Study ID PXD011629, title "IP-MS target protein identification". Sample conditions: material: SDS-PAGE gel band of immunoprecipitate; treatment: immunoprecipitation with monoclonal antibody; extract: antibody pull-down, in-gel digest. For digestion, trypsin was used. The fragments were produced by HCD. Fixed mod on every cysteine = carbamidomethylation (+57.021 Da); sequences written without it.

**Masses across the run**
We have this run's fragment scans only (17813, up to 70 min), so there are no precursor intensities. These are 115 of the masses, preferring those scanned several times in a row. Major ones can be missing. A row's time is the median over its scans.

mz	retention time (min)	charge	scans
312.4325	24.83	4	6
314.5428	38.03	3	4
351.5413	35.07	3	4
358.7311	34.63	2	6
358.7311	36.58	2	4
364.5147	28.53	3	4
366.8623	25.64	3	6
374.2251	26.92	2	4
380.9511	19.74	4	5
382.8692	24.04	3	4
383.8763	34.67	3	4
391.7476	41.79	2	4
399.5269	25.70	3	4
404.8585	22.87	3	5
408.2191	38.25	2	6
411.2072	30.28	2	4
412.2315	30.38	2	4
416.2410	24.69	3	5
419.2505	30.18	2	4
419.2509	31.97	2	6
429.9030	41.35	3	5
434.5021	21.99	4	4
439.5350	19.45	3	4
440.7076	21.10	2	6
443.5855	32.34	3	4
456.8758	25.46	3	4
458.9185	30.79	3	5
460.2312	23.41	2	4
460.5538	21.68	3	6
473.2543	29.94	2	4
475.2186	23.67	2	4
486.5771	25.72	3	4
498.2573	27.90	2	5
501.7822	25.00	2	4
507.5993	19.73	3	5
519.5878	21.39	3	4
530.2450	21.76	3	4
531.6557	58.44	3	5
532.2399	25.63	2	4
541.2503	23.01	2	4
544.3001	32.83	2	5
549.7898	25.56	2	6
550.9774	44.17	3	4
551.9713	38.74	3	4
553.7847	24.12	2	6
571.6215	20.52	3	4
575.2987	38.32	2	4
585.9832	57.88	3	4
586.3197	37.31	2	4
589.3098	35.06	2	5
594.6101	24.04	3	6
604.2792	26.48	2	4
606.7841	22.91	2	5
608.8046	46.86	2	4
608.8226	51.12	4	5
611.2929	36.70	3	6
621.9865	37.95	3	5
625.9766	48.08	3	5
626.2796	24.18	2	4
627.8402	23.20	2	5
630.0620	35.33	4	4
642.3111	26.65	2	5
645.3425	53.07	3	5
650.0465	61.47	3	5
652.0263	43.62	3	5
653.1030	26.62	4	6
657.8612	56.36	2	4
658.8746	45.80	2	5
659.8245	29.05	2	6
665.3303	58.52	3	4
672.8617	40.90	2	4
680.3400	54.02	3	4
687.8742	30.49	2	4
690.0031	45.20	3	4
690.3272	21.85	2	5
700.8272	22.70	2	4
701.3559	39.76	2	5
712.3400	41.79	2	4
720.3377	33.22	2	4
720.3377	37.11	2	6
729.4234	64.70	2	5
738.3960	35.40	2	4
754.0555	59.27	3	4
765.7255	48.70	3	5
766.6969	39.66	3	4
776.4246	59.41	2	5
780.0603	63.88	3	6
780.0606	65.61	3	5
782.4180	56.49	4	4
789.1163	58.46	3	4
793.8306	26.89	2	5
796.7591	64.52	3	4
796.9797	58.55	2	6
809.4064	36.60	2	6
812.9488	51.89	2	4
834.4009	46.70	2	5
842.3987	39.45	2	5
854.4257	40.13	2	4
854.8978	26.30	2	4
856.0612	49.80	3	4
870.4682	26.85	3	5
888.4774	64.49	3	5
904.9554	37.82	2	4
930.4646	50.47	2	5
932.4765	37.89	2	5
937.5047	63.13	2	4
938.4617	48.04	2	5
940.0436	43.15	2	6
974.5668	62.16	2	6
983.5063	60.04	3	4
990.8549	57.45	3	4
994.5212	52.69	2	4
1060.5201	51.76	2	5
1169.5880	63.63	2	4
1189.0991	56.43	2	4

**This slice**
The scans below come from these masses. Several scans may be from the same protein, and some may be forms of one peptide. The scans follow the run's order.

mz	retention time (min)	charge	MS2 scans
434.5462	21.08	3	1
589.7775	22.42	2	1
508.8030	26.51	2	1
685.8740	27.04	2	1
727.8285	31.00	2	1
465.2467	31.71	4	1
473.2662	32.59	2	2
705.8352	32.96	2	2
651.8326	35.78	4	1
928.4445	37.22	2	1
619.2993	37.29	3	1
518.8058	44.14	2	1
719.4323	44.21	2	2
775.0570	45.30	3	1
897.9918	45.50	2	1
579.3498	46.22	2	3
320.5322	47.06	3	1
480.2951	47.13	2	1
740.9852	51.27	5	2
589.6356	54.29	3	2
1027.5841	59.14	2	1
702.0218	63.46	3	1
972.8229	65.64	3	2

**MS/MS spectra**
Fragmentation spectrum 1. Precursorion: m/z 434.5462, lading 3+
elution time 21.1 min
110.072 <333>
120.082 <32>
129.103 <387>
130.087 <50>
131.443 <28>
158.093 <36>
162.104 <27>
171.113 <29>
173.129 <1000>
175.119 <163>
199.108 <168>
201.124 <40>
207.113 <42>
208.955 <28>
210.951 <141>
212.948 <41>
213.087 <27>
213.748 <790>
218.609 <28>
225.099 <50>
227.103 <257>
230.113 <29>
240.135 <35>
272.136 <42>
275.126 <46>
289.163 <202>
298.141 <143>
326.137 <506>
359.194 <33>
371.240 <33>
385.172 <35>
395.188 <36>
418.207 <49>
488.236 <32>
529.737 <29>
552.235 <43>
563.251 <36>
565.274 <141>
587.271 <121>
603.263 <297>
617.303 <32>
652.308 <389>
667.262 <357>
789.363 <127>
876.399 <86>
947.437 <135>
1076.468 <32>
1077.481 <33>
Hits: {"KPEASHSFENR": "99%"}
Source protein: Isoform 2 of NADH dehydrogenase [ubiquinone] flavoprotein 3, mitochondrial (NDUFV3, P56181-2, Homo sapiens)
Peak annotations: y_1+ 175.119 | y_2+ 289.163 | y_3+ 418.207 | y_4+ 565.274 | y_5+ 652.308 | y_6+ 789.363 | y_6++ 395.188 | y_7+ 876.399 | y_8+ 947.437 | y_10++ 587.271 | y_1-NH3+ 158.093 | y_2-NH3+ 272.136 | y_9-H2O++ 529.737 | int. PEA 298.141 | int. PEAS 385.172 | Imm-H 110.072 | Imm-F 120.082

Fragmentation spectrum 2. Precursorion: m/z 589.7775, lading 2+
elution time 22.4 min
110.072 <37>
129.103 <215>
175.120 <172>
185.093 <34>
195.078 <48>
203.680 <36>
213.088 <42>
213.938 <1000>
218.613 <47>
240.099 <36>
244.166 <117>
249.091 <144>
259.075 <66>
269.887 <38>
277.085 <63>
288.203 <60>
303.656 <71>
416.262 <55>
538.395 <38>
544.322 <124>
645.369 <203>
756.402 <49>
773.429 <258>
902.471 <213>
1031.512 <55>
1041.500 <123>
Hits: {"M[Oxidation]EEEAERLR": "99%"}
Source protein: RNA-binding motif protein 25b (rbm25b, A8DZA0, Danio rerio)
Peak annotations: y_1+ 175.120 | y_2+ 288.203 | y_6+ 773.429 | y_7+ 902.471 | y_8+ 1031.512 | b_2+ 277.085 | y_6-NH3+ 756.402 | b_2-CH4SO+ 213.088 | b_2-H2O+ 259.075 | a_2+ 249.091

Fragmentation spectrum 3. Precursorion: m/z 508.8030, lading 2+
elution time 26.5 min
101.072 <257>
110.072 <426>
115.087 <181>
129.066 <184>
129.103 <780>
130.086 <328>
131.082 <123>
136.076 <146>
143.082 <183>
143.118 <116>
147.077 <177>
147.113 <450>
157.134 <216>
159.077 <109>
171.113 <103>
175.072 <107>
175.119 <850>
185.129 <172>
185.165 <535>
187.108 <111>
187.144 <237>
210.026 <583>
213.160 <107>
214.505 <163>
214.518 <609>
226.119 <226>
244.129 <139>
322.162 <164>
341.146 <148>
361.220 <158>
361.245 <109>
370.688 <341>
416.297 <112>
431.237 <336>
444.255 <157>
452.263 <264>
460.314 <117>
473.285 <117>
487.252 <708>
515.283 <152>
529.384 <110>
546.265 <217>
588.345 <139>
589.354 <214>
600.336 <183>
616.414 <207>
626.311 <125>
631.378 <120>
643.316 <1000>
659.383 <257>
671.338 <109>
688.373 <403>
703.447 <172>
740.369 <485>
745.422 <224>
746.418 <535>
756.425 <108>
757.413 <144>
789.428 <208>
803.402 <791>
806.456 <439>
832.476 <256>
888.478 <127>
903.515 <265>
Hits: {"IADKEVTIK": "99%"}
Source protein: von Willebrand factor A domain-containing protein 8 (VWA8, A3KMH1, Homo sapiens)
Peak annotations: y_1+ 147.113 | y_3+ 361.245 | y_4+ 460.314 | y_5+ 589.354 | y_7+ 832.476 | y_8+ 903.515 | y_8++ 452.263 | b_2+ 185.129 | b_7+ 757.413 | y_1-H2O+ 129.103 | y_1-NH3+ 130.086 | a_2+ 157.134

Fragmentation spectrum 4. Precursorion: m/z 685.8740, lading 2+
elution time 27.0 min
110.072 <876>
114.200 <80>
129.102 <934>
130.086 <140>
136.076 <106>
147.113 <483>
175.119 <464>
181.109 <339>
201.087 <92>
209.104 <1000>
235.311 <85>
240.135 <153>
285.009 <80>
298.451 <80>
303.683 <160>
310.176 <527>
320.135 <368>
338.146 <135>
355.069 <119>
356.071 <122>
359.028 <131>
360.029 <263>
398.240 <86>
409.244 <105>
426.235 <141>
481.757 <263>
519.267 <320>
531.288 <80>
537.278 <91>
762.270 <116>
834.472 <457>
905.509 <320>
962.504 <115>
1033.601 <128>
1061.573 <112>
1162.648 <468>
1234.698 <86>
Hits: {"HAEKAPTNIVYK": "99%"}
Source protein: Replication protein A 32 kDa subunit (RPA2, P15927, Homo sapiens)
Peak annotations: y_1+ 147.113 | y_2+ 310.176 | y_3+ 409.244 | y_7+ 834.472 | y_8+ 905.509 | y_9+ 1033.601 | y_10+ 1162.648 | b_2+ 209.104 | b_3+ 338.146 | b_5+ 537.278 | b_9+ 962.504 | b_9++ 481.757 | b_10+ 1061.573 | b_10++ 531.288 | y_1-H2O+ 129.102 | y_1-NH3+ 130.086 | b_3-H2O+ 320.135 | b_5-H2O+ 519.267 | a_2+ 181.109 | int. AE 201.087 | int. KAPT 398.240 | int. EKAP 426.235 | Imm-H 110.072 | Imm-Y 136.076

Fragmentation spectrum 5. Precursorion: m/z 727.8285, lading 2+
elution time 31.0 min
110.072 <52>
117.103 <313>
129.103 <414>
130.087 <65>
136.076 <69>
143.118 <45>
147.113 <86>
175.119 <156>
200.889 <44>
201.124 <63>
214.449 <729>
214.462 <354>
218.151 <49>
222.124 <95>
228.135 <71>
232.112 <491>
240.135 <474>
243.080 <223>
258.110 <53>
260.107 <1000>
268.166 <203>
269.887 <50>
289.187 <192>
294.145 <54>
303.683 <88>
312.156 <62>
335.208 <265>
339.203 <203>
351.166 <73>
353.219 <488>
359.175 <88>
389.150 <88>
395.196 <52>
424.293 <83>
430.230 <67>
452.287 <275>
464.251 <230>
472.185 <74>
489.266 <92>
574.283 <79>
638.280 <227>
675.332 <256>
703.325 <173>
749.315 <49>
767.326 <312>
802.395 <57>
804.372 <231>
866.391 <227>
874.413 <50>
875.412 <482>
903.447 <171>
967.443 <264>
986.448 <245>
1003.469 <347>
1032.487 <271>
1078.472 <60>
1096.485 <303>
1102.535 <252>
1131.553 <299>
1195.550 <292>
Hits: {"VCVETVES[Formyl]GAM[Oxidation]TK": "85%"}
Source protein: Isocitrate dehydrogenase [NADP], mitochondrial (IDH2, P48735, Homo sapiens)
Peak annotations: y_1+ 147.113 | y_3+ 395.196 | y_6+ 638.280 | y_7+ 767.326 | y_8+ 866.391 | y_9+ 967.443 | y_10+ 1096.485 | y_11+ 1195.550 | b_2+ 260.107 | b_3+ 359.175 | y_1-H2O+ 129.103 | y_1-NH3+ 130.087 | y_6-CH4SO+ 574.283 | y_7-CH4SO+ 703.325 | y_7-H2O+ 749.315 | y_8-CH4SO+ 802.395 | y_9-CH4SO+ 903.447 | y_10-CH4SO+ 1032.487 | y_10-H2O+ 1078.472 | y_11-CH4SO+ 1131.553 | a_2+ 232.112 | int. CVE 389.150

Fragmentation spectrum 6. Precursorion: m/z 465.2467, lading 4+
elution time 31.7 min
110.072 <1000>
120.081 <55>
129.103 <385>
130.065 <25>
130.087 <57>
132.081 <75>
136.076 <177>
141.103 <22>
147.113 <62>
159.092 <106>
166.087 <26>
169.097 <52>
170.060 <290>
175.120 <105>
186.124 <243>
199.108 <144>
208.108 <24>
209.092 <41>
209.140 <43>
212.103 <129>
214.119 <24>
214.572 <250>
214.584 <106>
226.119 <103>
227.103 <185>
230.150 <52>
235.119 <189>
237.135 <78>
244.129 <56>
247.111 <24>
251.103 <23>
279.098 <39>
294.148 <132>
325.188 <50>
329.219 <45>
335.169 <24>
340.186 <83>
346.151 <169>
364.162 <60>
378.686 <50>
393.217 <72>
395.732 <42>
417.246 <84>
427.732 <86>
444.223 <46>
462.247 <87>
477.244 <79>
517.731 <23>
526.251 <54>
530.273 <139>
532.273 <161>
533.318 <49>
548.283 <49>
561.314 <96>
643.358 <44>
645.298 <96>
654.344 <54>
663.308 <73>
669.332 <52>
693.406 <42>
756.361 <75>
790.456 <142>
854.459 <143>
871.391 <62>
Hits: {"HPELADKNVPNLHVM[Oxidation]K": "99%"}
Source protein: Small ribosomal subunit protein eS10 (RPS10, P46783, Homo sapiens) (or a close relative)
Peak annotations: y_1+ 147.113 | y_2+ 294.148 | y_3+ 393.217 | y_4+ 530.273 | y_5+ 643.358 | y_7+ 854.459 | y_7++ 427.732 | b_2+ 235.119 | b_3+ 364.162 | b_4+ 477.244 | b_5+ 548.283 | b_6+ 663.308 | y_1-H2O+ 129.103 | y_1-NH3+ 130.087 | y_2-CH4SO+ 230.150 | y_3-CH4SO+ 329.219 | y_6-CH4SO+ 693.406 | y_7-CH4SO+ 790.456 | y_7-CH4SO++ 395.732 | b_3-H2O+ 346.151 | b_6-H2O+ 645.298 | b_8-H2O++ 444.223 | int. PNL 325.188 | int. PEL 340.186 | int. PNLH 462.247 | int. PELAD 526.251 | int. PNLHV 561.314 | int. PELADK 654.344 | Imm-H 110.072
Likely also present: WGDYDSHDIER [z=3] - y_1+ 175.120 | y_3+ 417.246 | y_4+ 532.273 | y_5+ 669.332 | y_6+ 756.361 | y_7+ 871.391

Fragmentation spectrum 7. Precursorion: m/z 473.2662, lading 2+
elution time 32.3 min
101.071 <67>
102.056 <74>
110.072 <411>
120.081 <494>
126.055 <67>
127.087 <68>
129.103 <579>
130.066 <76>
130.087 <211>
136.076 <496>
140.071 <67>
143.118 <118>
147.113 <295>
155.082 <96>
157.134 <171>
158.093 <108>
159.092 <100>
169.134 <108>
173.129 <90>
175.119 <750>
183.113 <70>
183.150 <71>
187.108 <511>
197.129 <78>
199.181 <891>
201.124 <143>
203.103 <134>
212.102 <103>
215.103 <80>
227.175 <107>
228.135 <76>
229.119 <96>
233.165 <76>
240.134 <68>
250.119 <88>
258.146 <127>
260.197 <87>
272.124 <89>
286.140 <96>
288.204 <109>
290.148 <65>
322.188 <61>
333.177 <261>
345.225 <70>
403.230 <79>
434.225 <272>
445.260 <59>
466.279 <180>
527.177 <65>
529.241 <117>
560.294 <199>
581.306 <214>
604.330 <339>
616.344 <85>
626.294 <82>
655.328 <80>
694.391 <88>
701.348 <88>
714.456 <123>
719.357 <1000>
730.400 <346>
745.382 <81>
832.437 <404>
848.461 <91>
Hits: {"IIDGLTGEK": "99%"}
Source protein: von Willebrand factor A domain-containing protein 8 (VWA8, A3KMH1, Homo sapiens)
Peak annotations: y_1+ 147.113 | y_3+ 333.177 | y_4+ 434.225 | y_6+ 604.330 | y_7+ 719.357 | y_8+ 832.437 | b_2+ 227.175 | y_1-H2O+ 129.103 | y_1-NH3+ 130.087 | y_2-H2O+ 258.146 | y_7-H2O+ 701.348 | a_2+ 199.181 | int. IDG 286.140 | Imm-E 102.056

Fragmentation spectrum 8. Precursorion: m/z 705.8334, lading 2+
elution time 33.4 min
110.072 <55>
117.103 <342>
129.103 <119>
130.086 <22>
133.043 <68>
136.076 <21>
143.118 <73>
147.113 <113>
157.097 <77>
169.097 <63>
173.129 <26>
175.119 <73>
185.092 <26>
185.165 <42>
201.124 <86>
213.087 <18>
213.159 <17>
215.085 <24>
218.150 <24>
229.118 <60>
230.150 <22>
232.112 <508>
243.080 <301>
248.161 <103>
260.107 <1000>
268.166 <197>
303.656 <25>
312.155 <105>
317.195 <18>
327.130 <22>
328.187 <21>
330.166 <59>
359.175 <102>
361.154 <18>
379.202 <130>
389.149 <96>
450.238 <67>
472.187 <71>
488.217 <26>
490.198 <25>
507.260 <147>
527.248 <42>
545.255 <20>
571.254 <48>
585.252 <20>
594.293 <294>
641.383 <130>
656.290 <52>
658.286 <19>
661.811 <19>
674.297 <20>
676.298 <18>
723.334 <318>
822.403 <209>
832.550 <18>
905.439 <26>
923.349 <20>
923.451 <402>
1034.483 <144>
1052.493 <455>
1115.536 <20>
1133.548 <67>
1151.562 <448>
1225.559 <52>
Compared with scan 5, this peptide measures about 43.99 Da lighter. Recurring here: that scan's b_2+, b_3+ and y_1+. Shifted by that mass: scan 5's y_6+ to 594.293, y_7+ to 723.334, y_8+ to 822.403, y_9+ to 923.451, y_10+ to 1052.493.
Hits: {"VCVETVESGAMTK": "99%"}
Source protein: Isocitrate dehydrogenase [NADP], mitochondrial (IDH2, P48735, Homo sapiens)
Peak annotations: y_1+ 147.113 | y_2+ 248.161 | y_3+ 379.202 | y_4+ 450.238 | y_5+ 507.260 | y_6+ 594.293 | y_7+ 723.334 | y_8+ 822.403 | y_9+ 923.451 | y_10+ 1052.493 | y_11+ 1151.562 | b_2+ 260.107 | b_3+ 359.175 | b_4+ 488.217 | y_1-H2O+ 129.103 | y_1-NH3+ 130.086 | y_2-H2O+ 230.150 | y_9-H2O+ 905.439 | y_10-H2O+ 1034.483 | y_11-H2O+ 1133.548 | b_5-H2O+ 571.254 | a_2+ 232.112 | int. TV-CO 173.129 | int. TV 201.124 | int. VE 229.118 | int. VET-H2O 312.155 | int. VET 330.166 | int. GAMT 361.154 | int. CVE 389.149 | int. CVET 490.198 | Imm-C(cam) 133.043

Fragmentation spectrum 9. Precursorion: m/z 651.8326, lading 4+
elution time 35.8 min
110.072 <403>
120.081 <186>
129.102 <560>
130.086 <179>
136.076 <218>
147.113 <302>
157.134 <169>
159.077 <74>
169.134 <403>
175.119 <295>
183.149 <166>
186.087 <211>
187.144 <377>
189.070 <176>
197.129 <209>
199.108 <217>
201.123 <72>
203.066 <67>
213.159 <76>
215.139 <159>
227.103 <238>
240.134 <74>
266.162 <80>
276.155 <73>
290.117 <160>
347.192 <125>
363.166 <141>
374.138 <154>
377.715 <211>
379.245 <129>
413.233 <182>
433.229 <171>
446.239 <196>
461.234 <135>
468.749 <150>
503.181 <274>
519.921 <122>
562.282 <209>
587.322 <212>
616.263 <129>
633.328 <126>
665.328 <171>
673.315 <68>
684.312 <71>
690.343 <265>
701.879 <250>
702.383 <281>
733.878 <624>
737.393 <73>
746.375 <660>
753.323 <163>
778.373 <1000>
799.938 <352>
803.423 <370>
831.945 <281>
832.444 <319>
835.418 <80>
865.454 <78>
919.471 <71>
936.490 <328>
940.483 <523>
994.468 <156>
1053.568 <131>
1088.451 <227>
Hits: {"HKLVSDGQALPEM[Oxidation]EIHLQTNAEK": "99%"}
Source protein: Heat shock protein 75 kDa, mitochondrial (TRAP1, Q12931, Homo sapiens)
Peak annotations: y_1+ 147.113 | y_2+ 276.155 | y_3+ 347.192 | y_4+ 461.234 | y_5+ 562.282 | y_6+ 690.343 | y_7+ 803.423 | y_8+ 940.483 | y_9+ 1053.568 | y_11++ 665.328 | y_13++ 778.373 | b_2+ 266.162 | b_3+ 379.245 | b_7+ 737.393 | b_8+ 865.454 | b_8++ 433.229 | b_9+ 936.490 | b_9++ 468.749 | y_1-H2O+ 129.102 | y_1-NH3+ 130.086 | y_6-NH3+ 673.315 | y_11-CH4SO++ 633.328 | y_13-CH4SO++ 746.375 | b_9-NH3+ 919.471 | int. PEM[Oxidation] 374.138 | int. PEM[Oxidation]E 503.181 | int. PEM[Oxidation]EI 616.263 | int. PEM[Oxidation]EIH 753.323 | Imm-H 110.072

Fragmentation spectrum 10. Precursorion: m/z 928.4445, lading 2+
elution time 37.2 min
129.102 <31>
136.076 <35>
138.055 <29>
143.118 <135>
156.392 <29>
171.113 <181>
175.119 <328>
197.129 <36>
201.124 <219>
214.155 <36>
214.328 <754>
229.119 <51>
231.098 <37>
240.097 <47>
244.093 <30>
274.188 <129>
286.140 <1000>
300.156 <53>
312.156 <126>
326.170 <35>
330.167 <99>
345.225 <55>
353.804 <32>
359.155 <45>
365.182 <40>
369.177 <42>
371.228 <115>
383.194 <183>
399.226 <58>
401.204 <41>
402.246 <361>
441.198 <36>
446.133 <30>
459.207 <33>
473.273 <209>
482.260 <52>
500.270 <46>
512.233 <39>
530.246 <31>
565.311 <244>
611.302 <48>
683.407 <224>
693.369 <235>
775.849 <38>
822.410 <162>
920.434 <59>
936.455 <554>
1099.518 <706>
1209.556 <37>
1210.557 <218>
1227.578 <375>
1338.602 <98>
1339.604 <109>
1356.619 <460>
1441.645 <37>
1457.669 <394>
Hits: {"VADLTEQYNEQYGAVR": "99%"}
Source protein: RNA-binding protein 4 (RBM4, Q9BWF3, Homo sapiens)
Peak annotations: y_1+ 175.119 | y_2+ 274.188 | y_3+ 345.225 | y_4+ 402.246 | y_5+ 565.311 | y_6+ 693.369 | y_7+ 822.410 | y_8+ 936.455 | y_9+ 1099.518 | y_10+ 1227.578 | y_11+ 1356.619 | y_12+ 1457.669 | b_2+ 171.113 | b_3+ 286.140 | b_4+ 399.226 | b_5+ 500.270 | b_8+ 920.434 | y_10-H2O+ 1209.556 | y_10-NH3+ 1210.557 | y_11-H2O+ 1338.602 | y_11-NH3+ 1339.604 | b_5-H2O+ 482.260 | b_6-H2O+ 611.302 | a_2+ 143.118 | a_4+ 371.228 | int. DL-CO 201.124 | int. DL 229.119 | int. TE 231.098 | int. NE 244.093 | int. ADL 300.156 | int. DLT-H2O 312.156 | int. DLT 330.167 | int. TEQ 359.155 | int. ADLT 401.204 | int. DLTE 459.207 | Imm-Y 136.076

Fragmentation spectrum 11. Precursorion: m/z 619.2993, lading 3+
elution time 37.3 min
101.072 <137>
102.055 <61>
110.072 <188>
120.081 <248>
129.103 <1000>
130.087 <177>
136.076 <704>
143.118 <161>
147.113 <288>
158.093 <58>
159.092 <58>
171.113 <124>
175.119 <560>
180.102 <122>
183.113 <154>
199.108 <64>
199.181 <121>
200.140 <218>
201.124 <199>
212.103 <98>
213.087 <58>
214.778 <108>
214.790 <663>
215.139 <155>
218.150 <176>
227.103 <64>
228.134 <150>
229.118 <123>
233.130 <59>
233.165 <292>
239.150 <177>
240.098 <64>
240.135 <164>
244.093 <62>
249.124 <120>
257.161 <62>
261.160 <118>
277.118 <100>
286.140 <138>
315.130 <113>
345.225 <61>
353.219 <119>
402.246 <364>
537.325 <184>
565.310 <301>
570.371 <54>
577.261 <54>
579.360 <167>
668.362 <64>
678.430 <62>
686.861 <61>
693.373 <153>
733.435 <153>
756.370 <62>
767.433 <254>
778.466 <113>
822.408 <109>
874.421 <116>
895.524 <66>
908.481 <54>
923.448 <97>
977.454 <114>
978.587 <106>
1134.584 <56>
Same neutral mass as scan 10, at another charge and at about the same time. Recurring here: scan 10's b_2+, b_3+, y_1+, y_3+, y_4+, y_5+, y_6+ and y_7+.
Hits: {"VADLTEQYNEQYGAVR": "99%"}
Source protein: RNA-binding protein 4 (RBM4, Q9BWF3, Homo sapiens)
Peak annotations: y_1+ 175.119 | y_3+ 345.225 | y_4+ 402.246 | y_5+ 565.310 | y_6+ 693.373 | y_7+ 822.408 | b_2+ 171.113 | b_3+ 286.140 | y_1-NH3+ 158.093 | y_2-NH3+ 257.161 | a_2+ 143.118 | int. GAV 228.134 | Imm-Q 101.072 | Imm-E 102.055 | Imm-Y 136.076

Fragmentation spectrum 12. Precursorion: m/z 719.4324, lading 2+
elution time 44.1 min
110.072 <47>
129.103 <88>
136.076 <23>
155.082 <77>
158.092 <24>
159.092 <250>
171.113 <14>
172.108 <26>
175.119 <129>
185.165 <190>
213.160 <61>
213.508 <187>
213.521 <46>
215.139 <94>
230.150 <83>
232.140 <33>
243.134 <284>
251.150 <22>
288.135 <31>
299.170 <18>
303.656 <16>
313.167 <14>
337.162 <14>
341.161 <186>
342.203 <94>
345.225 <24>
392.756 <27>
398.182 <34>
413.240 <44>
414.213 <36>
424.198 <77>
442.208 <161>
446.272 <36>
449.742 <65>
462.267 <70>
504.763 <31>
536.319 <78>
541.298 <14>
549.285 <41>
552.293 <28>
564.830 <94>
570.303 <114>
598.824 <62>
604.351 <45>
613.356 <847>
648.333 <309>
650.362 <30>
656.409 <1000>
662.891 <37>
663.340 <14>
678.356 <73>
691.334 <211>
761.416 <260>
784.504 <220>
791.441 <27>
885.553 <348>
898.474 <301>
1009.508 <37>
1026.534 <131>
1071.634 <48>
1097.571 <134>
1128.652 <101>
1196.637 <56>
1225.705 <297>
Hits: {"LVPGWTKPITIGR": "99%"}
Source protein: Isocitrate dehydrogenase [NADP], mitochondrial (IDH2, P48735, Homo sapiens)
Peak annotations: y_1+ 175.119 | y_2+ 232.140 | y_3+ 345.225 | y_4+ 446.272 | y_6+ 656.409 | y_7+ 784.504 | y_7++ 392.756 | y_8+ 885.553 | y_9+ 1071.634 | y_9++ 536.319 | y_10+ 1128.652 | y_10++ 564.830 | y_11+ 1225.705 | y_11++ 613.356 | y_12++ 662.891 | b_2+ 213.160 | y_1-NH3+ 158.092 | y_11-H2O++ 604.351 | a_2+ 185.165 | int. PG 155.082 | int. IG 171.113 | int. IT 215.139 | int. TK 230.150 | int. WT 288.135 | int. PGW 341.161 | int. PGWT 442.208 | int. PGWTK 570.303 | Imm-W 159.092

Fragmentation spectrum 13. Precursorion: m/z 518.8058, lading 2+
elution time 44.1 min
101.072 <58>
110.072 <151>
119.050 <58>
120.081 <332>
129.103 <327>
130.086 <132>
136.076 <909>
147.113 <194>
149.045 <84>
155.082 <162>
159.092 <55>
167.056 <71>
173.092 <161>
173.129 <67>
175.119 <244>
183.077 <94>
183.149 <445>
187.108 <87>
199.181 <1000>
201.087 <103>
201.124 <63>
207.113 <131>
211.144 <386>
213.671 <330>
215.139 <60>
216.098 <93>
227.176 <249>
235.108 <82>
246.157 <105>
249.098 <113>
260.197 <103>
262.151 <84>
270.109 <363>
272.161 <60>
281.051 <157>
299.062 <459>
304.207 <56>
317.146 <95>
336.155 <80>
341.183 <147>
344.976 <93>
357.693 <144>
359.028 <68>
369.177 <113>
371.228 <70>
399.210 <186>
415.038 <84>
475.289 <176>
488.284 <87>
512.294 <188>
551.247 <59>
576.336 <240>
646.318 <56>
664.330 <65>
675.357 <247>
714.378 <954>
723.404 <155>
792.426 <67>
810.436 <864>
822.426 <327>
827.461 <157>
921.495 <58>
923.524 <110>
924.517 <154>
Hits: {"LLSFTSQLK": "99%"}
Source protein: Solute carrier family 12 member 7 (SLC12A7, Q9Y666, Homo sapiens)
Peak annotations: y_1+ 147.113 | y_2+ 260.197 | y_4+ 475.289 | y_5+ 576.336 | y_6+ 723.404 | y_7+ 810.436 | y_8+ 923.524 | b_2+ 227.176 | y_1-H2O+ 129.103 | y_1-NH3+ 130.086 | y_3-NH3+ 371.228 | y_7-H2O+ 792.426 | a_2+ 199.181 | int. TSQ 317.146 | int. SFT 336.155 | Imm-Q 101.072 | Imm-F 120.081
Likely also present: IPIPELEAR [z=2] - y_1+ 175.119 | b_2+ 211.144 | y_2+ 246.157 | y_4+ 488.284 | y_6+ 714.378 | y_7+ 827.461 | y_8+ 924.517

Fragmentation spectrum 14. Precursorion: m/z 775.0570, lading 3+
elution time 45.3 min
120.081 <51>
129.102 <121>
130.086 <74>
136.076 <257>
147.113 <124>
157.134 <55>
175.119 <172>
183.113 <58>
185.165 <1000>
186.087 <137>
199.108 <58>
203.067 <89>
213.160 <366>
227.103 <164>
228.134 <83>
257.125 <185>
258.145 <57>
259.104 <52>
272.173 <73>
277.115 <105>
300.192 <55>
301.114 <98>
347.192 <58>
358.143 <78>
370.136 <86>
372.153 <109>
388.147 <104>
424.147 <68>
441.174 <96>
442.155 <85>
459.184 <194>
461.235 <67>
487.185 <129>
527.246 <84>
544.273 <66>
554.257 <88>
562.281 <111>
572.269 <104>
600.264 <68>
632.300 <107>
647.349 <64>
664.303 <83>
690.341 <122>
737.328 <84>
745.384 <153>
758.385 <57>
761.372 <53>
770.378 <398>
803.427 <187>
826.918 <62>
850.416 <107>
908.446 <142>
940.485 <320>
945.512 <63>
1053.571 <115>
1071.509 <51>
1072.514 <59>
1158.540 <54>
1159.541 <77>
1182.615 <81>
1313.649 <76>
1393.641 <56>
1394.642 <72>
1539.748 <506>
Relative to scan 9, this peptide measures about 281.15 Da lighter. Shared peaks include scan 9's y_1+, y_3+, y_4+, y_5+, y_6+, y_7+, y_8+ and y_9+.
Hits: {"LVSDGQALPEMEIHLQTNAEK": "99%"}
Source protein: Heat shock protein 75 kDa, mitochondrial (TRAP1, Q12931, Homo sapiens)
Peak annotations: y_1+ 147.113 | y_3+ 347.192 | y_4+ 461.235 | y_5+ 562.281 | y_6+ 690.341 | y_7+ 803.427 | y_8+ 940.485 | y_9+ 1053.571 | y_10+ 1182.615 | y_11+ 1313.649 | y_13+ 1539.748 | y_13++ 770.378 | y_14++ 826.918 | b_2+ 213.160 | b_3+ 300.192 | y_1-H2O+ 129.102 | y_1-NH3+ 130.086 | y_2-H2O+ 258.145 | y_5-H2O+ 544.273 | y_13-H2O++ 761.372 | a_2+ 185.165 | int. GQ 186.087 | int. PE-CO 199.108 | int. SD 203.067 | int. PE 227.103 | int. GQA 257.125 | int. DGQ 301.114 | int. PEM 358.143 | int. DGQA 372.153 | int. SDGQ 388.147 | int. PEME 487.185 | int. PEMEIH 737.328

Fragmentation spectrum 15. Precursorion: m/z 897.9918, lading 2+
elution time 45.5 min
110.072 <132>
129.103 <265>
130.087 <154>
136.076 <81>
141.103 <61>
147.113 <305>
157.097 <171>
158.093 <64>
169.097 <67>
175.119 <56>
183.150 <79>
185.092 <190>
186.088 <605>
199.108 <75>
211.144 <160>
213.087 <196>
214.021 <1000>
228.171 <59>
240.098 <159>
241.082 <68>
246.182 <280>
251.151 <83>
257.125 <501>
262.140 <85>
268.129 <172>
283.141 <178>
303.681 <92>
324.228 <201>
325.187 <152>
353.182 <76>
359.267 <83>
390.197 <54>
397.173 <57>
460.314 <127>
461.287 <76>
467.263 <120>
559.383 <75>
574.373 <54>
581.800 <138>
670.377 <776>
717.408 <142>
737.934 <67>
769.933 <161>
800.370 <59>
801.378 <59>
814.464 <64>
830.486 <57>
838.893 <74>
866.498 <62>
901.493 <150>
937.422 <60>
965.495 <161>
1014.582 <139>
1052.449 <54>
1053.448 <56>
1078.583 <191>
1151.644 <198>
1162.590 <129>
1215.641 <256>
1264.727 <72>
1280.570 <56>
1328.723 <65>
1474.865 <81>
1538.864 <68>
Hits: {"NAAPILHLSGM[Oxidation]DVTIVK": "99%"}
Source protein: Acylglycerol kinase, mitochondrial (AGK, Q53H12, Homo sapiens)
Peak annotations: y_1+ 147.113 | y_2+ 246.182 | y_3+ 359.267 | y_4+ 460.314 | y_5+ 559.383 | y_9+ 965.495 | y_10+ 1078.583 | y_11+ 1215.641 | y_12+ 1328.723 | y_14+ 1538.864 | y_14++ 769.933 | b_2+ 186.088 | b_3+ 257.125 | b_5+ 467.263 | b_7+ 717.408 | b_8+ 830.486 | y_1-H2O+ 129.103 | y_1-NH3+ 130.087 | y_2-H2O+ 228.171 | y_8-CH4SO+ 814.464 | y_10-CH4SO+ 1014.582 | y_11-CH4SO+ 1151.644 | y_12-CH4SO+ 1264.727 | y_14-CH4SO+ 1474.865 | y_14-CH4SO++ 737.934 | b_3-NH3+ 240.098 | a_2+ 158.093 | int. PIL 324.228 | int. PILH 461.287 | int. PILHL 574.373 | Imm-H 110.072

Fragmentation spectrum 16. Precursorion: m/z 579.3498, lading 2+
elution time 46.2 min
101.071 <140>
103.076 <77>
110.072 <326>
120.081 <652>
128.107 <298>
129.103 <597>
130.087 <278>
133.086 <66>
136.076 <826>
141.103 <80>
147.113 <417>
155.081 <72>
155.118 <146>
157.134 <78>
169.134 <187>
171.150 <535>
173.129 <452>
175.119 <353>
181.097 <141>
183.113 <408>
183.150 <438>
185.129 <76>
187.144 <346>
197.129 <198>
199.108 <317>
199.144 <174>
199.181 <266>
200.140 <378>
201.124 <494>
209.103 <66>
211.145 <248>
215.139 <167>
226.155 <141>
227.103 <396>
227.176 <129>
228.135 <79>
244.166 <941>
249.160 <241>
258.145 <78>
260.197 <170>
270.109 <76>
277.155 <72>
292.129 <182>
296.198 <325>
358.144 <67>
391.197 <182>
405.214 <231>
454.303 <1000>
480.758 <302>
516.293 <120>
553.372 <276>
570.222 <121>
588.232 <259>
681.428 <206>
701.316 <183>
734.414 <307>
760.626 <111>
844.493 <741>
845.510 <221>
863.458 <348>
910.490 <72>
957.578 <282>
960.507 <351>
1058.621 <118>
Hits: {"VTIYQVPLPK": "99%"}
Source protein: Evolutionarily conserved signaling intermediate in Toll pathway, mitochondrial (ECSIT, Q9BQ95, Homo sapiens)
Peak annotations: y_1+ 147.113 | y_2+ 244.166 | y_4+ 454.303 | y_5+ 553.372 | y_6+ 681.428 | y_7+ 844.493 | y_8+ 957.578 | y_9+ 1058.621 | b_2+ 201.124 | y_1-H2O+ 129.103 | y_1-NH3+ 130.087 | y_2-H2O+ 226.155 | b_2-H2O+ 183.113 | b_3-H2O+ 296.198 | a_2+ 173.129 | int. YQV 391.197 | int. IYQ 405.214 | Imm-Q 101.071 | Imm-Y 136.076

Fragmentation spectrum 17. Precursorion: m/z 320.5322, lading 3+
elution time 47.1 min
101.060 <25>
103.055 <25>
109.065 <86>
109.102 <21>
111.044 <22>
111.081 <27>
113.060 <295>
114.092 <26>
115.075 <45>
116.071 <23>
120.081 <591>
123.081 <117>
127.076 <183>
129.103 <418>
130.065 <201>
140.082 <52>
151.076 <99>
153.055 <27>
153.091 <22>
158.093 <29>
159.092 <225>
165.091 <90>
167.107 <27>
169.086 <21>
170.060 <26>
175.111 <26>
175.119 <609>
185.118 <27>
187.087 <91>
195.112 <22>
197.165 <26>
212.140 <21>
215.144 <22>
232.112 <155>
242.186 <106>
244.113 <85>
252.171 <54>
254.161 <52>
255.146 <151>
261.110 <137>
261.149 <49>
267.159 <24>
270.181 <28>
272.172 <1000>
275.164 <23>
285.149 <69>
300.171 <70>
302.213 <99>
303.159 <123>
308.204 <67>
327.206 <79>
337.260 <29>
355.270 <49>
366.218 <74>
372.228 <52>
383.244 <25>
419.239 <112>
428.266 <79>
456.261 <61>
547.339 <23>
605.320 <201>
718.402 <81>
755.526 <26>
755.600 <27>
Hits: {"LKLWFPR": "99%"}
Source protein: Evolutionarily conserved signaling intermediate in Toll pathway, mitochondrial (ECSIT, Q9BQ95, Homo sapiens)
Peak annotations: y_1+ 175.119 | y_2+ 272.172 | y_3+ 419.239 | y_4+ 605.320 | y_5+ 718.402 | b_2+ 242.186 | b_3+ 355.270 | y_1-NH3+ 158.093 | y_2-H2O+ 254.161 | y_2-NH3+ 255.146 | b_3-H2O+ 337.260 | int. LW 300.171 | int. KLW 428.266 | Imm-F 120.081 | Imm-W 159.092

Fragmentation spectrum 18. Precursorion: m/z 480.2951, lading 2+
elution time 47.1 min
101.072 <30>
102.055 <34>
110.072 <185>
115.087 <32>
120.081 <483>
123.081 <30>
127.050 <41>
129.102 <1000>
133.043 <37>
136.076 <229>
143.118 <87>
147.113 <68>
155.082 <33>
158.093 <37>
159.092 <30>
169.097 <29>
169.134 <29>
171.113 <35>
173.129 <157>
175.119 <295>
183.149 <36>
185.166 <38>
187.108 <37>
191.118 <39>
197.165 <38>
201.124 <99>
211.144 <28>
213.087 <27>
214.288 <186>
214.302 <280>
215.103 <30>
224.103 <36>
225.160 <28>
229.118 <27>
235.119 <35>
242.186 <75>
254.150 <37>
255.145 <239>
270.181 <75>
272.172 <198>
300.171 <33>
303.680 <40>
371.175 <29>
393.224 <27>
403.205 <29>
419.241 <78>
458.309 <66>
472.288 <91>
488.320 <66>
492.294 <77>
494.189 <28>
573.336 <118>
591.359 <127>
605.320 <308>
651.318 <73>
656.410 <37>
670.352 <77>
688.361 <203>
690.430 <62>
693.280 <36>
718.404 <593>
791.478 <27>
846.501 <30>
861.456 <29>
Same neutral mass as scan 17, in a different charge state and at about the same time. The peaks in common include that scan's b_2+, y_1+, y_2+, y_3+, y_4+ and y_5+.
Hits: {"LKLWFPR": "99%"}
Source protein: Evolutionarily conserved signaling intermediate in Toll pathway, mitochondrial (ECSIT, Q9BQ95, Homo sapiens)
Peak annotations: y_1+ 175.119 | y_2+ 272.172 | y_3+ 419.241 | y_4+ 605.320 | y_5+ 718.404 | y_6+ 846.501 | b_2+ 242.186 | y_1-NH3+ 158.093 | y_2-NH3+ 255.145 | b_2-NH3+ 225.160 | Imm-F 120.081 | Imm-W 159.092

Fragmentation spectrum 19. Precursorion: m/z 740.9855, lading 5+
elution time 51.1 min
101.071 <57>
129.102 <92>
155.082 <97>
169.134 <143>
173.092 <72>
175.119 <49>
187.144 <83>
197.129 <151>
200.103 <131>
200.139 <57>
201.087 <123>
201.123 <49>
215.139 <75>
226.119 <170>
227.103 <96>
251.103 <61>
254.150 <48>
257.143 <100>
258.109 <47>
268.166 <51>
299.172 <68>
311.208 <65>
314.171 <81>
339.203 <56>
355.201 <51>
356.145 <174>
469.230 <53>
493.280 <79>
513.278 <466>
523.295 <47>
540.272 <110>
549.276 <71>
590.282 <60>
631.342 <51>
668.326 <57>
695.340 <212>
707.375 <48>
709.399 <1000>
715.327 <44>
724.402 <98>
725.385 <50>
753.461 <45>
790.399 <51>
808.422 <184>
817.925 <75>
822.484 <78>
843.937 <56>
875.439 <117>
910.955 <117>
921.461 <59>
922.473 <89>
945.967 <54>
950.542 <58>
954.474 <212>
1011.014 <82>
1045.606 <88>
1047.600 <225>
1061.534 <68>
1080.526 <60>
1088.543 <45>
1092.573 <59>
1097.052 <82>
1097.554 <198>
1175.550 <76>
Hits: unknown

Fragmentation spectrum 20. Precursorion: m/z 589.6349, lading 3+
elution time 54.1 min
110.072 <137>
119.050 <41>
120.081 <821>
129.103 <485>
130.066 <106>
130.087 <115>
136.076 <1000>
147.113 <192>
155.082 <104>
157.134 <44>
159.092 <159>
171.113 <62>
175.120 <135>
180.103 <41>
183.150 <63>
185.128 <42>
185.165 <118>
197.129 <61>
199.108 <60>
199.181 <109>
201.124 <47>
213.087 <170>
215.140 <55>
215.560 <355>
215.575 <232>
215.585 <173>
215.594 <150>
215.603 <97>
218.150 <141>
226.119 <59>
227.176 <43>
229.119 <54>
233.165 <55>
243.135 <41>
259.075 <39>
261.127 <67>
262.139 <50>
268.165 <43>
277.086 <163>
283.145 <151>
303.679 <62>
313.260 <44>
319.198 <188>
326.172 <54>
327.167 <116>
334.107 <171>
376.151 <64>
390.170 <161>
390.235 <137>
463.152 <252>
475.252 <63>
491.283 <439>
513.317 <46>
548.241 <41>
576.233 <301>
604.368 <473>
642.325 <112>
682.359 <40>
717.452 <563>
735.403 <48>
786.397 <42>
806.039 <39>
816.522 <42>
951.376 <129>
Hits: {"DAM[Oxidation]ELPDYVLLTATAK": "99%"}
Source protein: Liprin-beta-1 (PPFIBP1, Q86W92, Homo sapiens)
Peak annotations: y_1+ 147.113 | y_2+ 218.150 | y_3+ 319.198 | y_4+ 390.235 | y_5+ 491.283 | y_6+ 604.368 | y_7+ 717.452 | y_8+ 816.522 | b_3+ 334.107 | b_4+ 463.152 | b_5+ 576.233 | b_8+ 951.376 | y_1-H2O+ 129.103 | y_1-NH3+ 130.087 | y_2-NH3+ 201.124 | a_5+ 548.241 | int. LT-H2O 197.129 | int. LL-CO 199.181 | int. PD 213.087 | int. LT 215.140 | int. LL 227.176 | int. EL 243.135 | int. M[Oxidation]E-H2O 259.075 | int. M[Oxidation]E 277.086 | int. LPD 326.172 | int. PDY 376.151 | int. M[Oxidation]EL 390.170 | Imm-Y 136.076

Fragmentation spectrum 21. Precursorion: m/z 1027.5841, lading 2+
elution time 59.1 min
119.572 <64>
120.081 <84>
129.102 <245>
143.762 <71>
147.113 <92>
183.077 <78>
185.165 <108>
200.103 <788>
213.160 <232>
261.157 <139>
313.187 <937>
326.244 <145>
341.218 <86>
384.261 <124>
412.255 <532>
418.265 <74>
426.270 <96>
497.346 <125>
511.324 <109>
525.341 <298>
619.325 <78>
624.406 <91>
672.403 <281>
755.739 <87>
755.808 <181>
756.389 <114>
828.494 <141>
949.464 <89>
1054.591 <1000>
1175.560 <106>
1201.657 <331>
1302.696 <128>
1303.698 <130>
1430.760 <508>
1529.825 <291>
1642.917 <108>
Hits: {"AQLVLVGATFPEGVGQLLNK": "99%"}
Source protein: Probable ATP-dependent RNA helicase DDX28 (DDX28, Q9NUL7, Homo sapiens)
Peak annotations: y_1+ 147.113 | y_2+ 261.157 | y_6+ 672.403 | y_8+ 828.494 | y_10+ 1054.591 | y_11+ 1201.657 | y_12+ 1302.696 | y_14+ 1430.760 | y_15+ 1529.825 | y_16+ 1642.917 | b_2+ 200.103 | b_3+ 313.187 | b_4+ 412.255 | b_5+ 525.341 | b_6+ 624.406 | y_1-H2O+ 129.102 | b_2-NH3+ 183.077 | a_4+ 384.261 | a_5+ 497.346 | int. LV-CO 185.165 | int. LV 213.160 | int. LVL 326.244 | int. QLV 341.218 | Imm-F 120.081 | y_12+ isotope 1303.698

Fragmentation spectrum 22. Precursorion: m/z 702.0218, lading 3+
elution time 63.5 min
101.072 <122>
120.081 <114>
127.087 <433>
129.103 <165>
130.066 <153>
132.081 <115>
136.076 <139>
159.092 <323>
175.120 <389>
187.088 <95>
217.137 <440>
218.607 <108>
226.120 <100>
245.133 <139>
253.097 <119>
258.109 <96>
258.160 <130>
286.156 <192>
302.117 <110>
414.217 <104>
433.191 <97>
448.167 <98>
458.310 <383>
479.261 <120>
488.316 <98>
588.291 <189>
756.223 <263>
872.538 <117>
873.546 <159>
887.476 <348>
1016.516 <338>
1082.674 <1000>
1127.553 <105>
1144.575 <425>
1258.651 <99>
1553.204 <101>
Hits: {"VWM[Oxidation]WNLIQESVLEHFR picked at isotope +1": "90%"}
Source protein: Methylmalonic aciduria type A protein, mitochondrial (MMAA, Q8IVH4, Homo sapiens)
Peak annotations: y_1+ 175.120 | y_4+ 588.291 | y_7+ 887.476 | y_8+ 1016.516 | y_9+ 1144.575 | b_2+ 286.156 | b_3+ 433.191 | y_9-NH3+ 1127.553 | a_2+ 258.160 | int. WNL 414.217 | int. M[Oxidation]WN 448.167 | int. VLEH 479.261 | Imm-Q 101.072 | Imm-F 120.081 | Imm-W 159.092

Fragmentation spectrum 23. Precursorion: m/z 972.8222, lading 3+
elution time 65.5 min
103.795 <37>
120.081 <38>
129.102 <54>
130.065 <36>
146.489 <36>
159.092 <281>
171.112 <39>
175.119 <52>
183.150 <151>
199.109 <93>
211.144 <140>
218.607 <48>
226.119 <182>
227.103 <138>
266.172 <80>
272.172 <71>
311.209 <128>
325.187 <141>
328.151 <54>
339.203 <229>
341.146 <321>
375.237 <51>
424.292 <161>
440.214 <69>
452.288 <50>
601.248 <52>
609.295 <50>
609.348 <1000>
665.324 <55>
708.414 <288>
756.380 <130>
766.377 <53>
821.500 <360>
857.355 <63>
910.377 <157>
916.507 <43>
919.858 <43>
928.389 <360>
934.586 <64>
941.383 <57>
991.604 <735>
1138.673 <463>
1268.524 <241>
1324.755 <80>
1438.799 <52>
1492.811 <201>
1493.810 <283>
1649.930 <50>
Hits: {"TPEPESSEAPQDPLNWFGILVPHSLR": "99%"}
Source protein: Vacuolar ATPase assembly protein VMA22 (VMA22, Q96NT0, Homo sapiens)
Peak annotations: y_1+ 175.119 | y_3+ 375.237 | y_5+ 609.348 | y_6+ 708.414 | y_7+ 821.500 | y_8+ 934.586 | y_9+ 991.604 | y_10+ 1138.673 | y_11+ 1324.755 | y_12+ 1438.799 | b_2+ 199.109 | b_3+ 328.151 | b_8+ 857.355 | b_9+ 928.389 | b_12+ 1268.524 | b_9-H2O+ 910.377 | a_2+ 171.112 | int. PL-CO 183.150 | int. PL 211.144 | int. PQ 226.119 | int. PE 227.103 | int. PLN 325.187 | int. PQD 341.146 | int. DPLN 440.214 | int. PESSEA 601.248 | int. PQDPLN 665.324 | Imm-F 120.081 | Imm-W 159.092

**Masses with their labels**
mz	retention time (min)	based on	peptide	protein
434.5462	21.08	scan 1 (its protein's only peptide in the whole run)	KPEASHSFENR	NDUFV3 (rests on one peptide)
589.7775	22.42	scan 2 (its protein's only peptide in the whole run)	M[Oxidation]EEEAERLR	rbm25b (rests on one peptide)
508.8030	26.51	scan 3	IADKEVTIK	VWA8
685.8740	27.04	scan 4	HAEKAPTNIVYK	RPA2
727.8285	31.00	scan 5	VCVETVES[Formyl]GAM[Oxidation]TK	IDH2
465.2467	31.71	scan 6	HPELADKNVPNLHVM[Oxidation]K	RPS10 (or a close relative)
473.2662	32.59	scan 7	IIDGLTGEK	VWA8
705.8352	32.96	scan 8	VCVETVESGAMTK	IDH2
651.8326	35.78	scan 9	HKLVSDGQALPEM[Oxidation]EIHLQTNAEK	TRAP1
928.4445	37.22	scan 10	VADLTEQYNEQYGAVR	RBM4
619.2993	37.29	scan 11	VADLTEQYNEQYGAVR	RBM4
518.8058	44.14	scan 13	LLSFTSQLK	SLC12A7
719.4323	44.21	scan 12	LVPGWTKPITIGR	IDH2
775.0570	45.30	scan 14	LVSDGQALPEMEIHLQTNAEK	TRAP1
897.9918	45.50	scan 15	NAAPILHLSGM[Oxidation]DVTIVK	AGK
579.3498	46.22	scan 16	VTIYQVPLPK	ECSIT
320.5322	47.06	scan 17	LKLWFPR	ECSIT
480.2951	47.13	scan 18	LKLWFPR	ECSIT
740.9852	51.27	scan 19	unknown	-
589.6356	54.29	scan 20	DAM[Oxidation]ELPDYVLLTATAK	PPFIBP1
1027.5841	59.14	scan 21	AQLVLVGATFPEGVGQLLNK	DDX28
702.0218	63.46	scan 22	VWM[Oxidation]WNLIQESVLEHFR picked at isotope +1	MMAA
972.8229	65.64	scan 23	TPEPESSEAPQDPLNWFGILVPHSLR	VMA22

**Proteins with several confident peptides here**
- Scans 3 and 7: 2 peptides of von Willebrand factor A domain-containing protein 8 (VWA8, A3KMH1, Homo sapiens). These scans cover residues 396-404 and 1684-1692 of its 1905 residues.
- Scans 5, 8 and 12: 2 peptides of Isocitrate dehydrogenase [NADP], mitochondrial (IDH2, P48735, Homo sapiens). These scans cover residues 160-172 and 401-413 of its 452 residues.
- Scans 9 and 14: 2 peptides of Heat shock protein 75 kDa, mitochondrial (TRAP1, Q12931, Homo sapiens). These scans cover residues 129-151 of its 704 residues.
- Scans 16, 17 and 18: 2 peptides of Evolutionarily conserved signaling intermediate in Toll pathway, mitochondrial (ECSIT, Q9BQ95, Homo sapiens). These scans cover residues 200-206 and 242-251 of its 431 residues.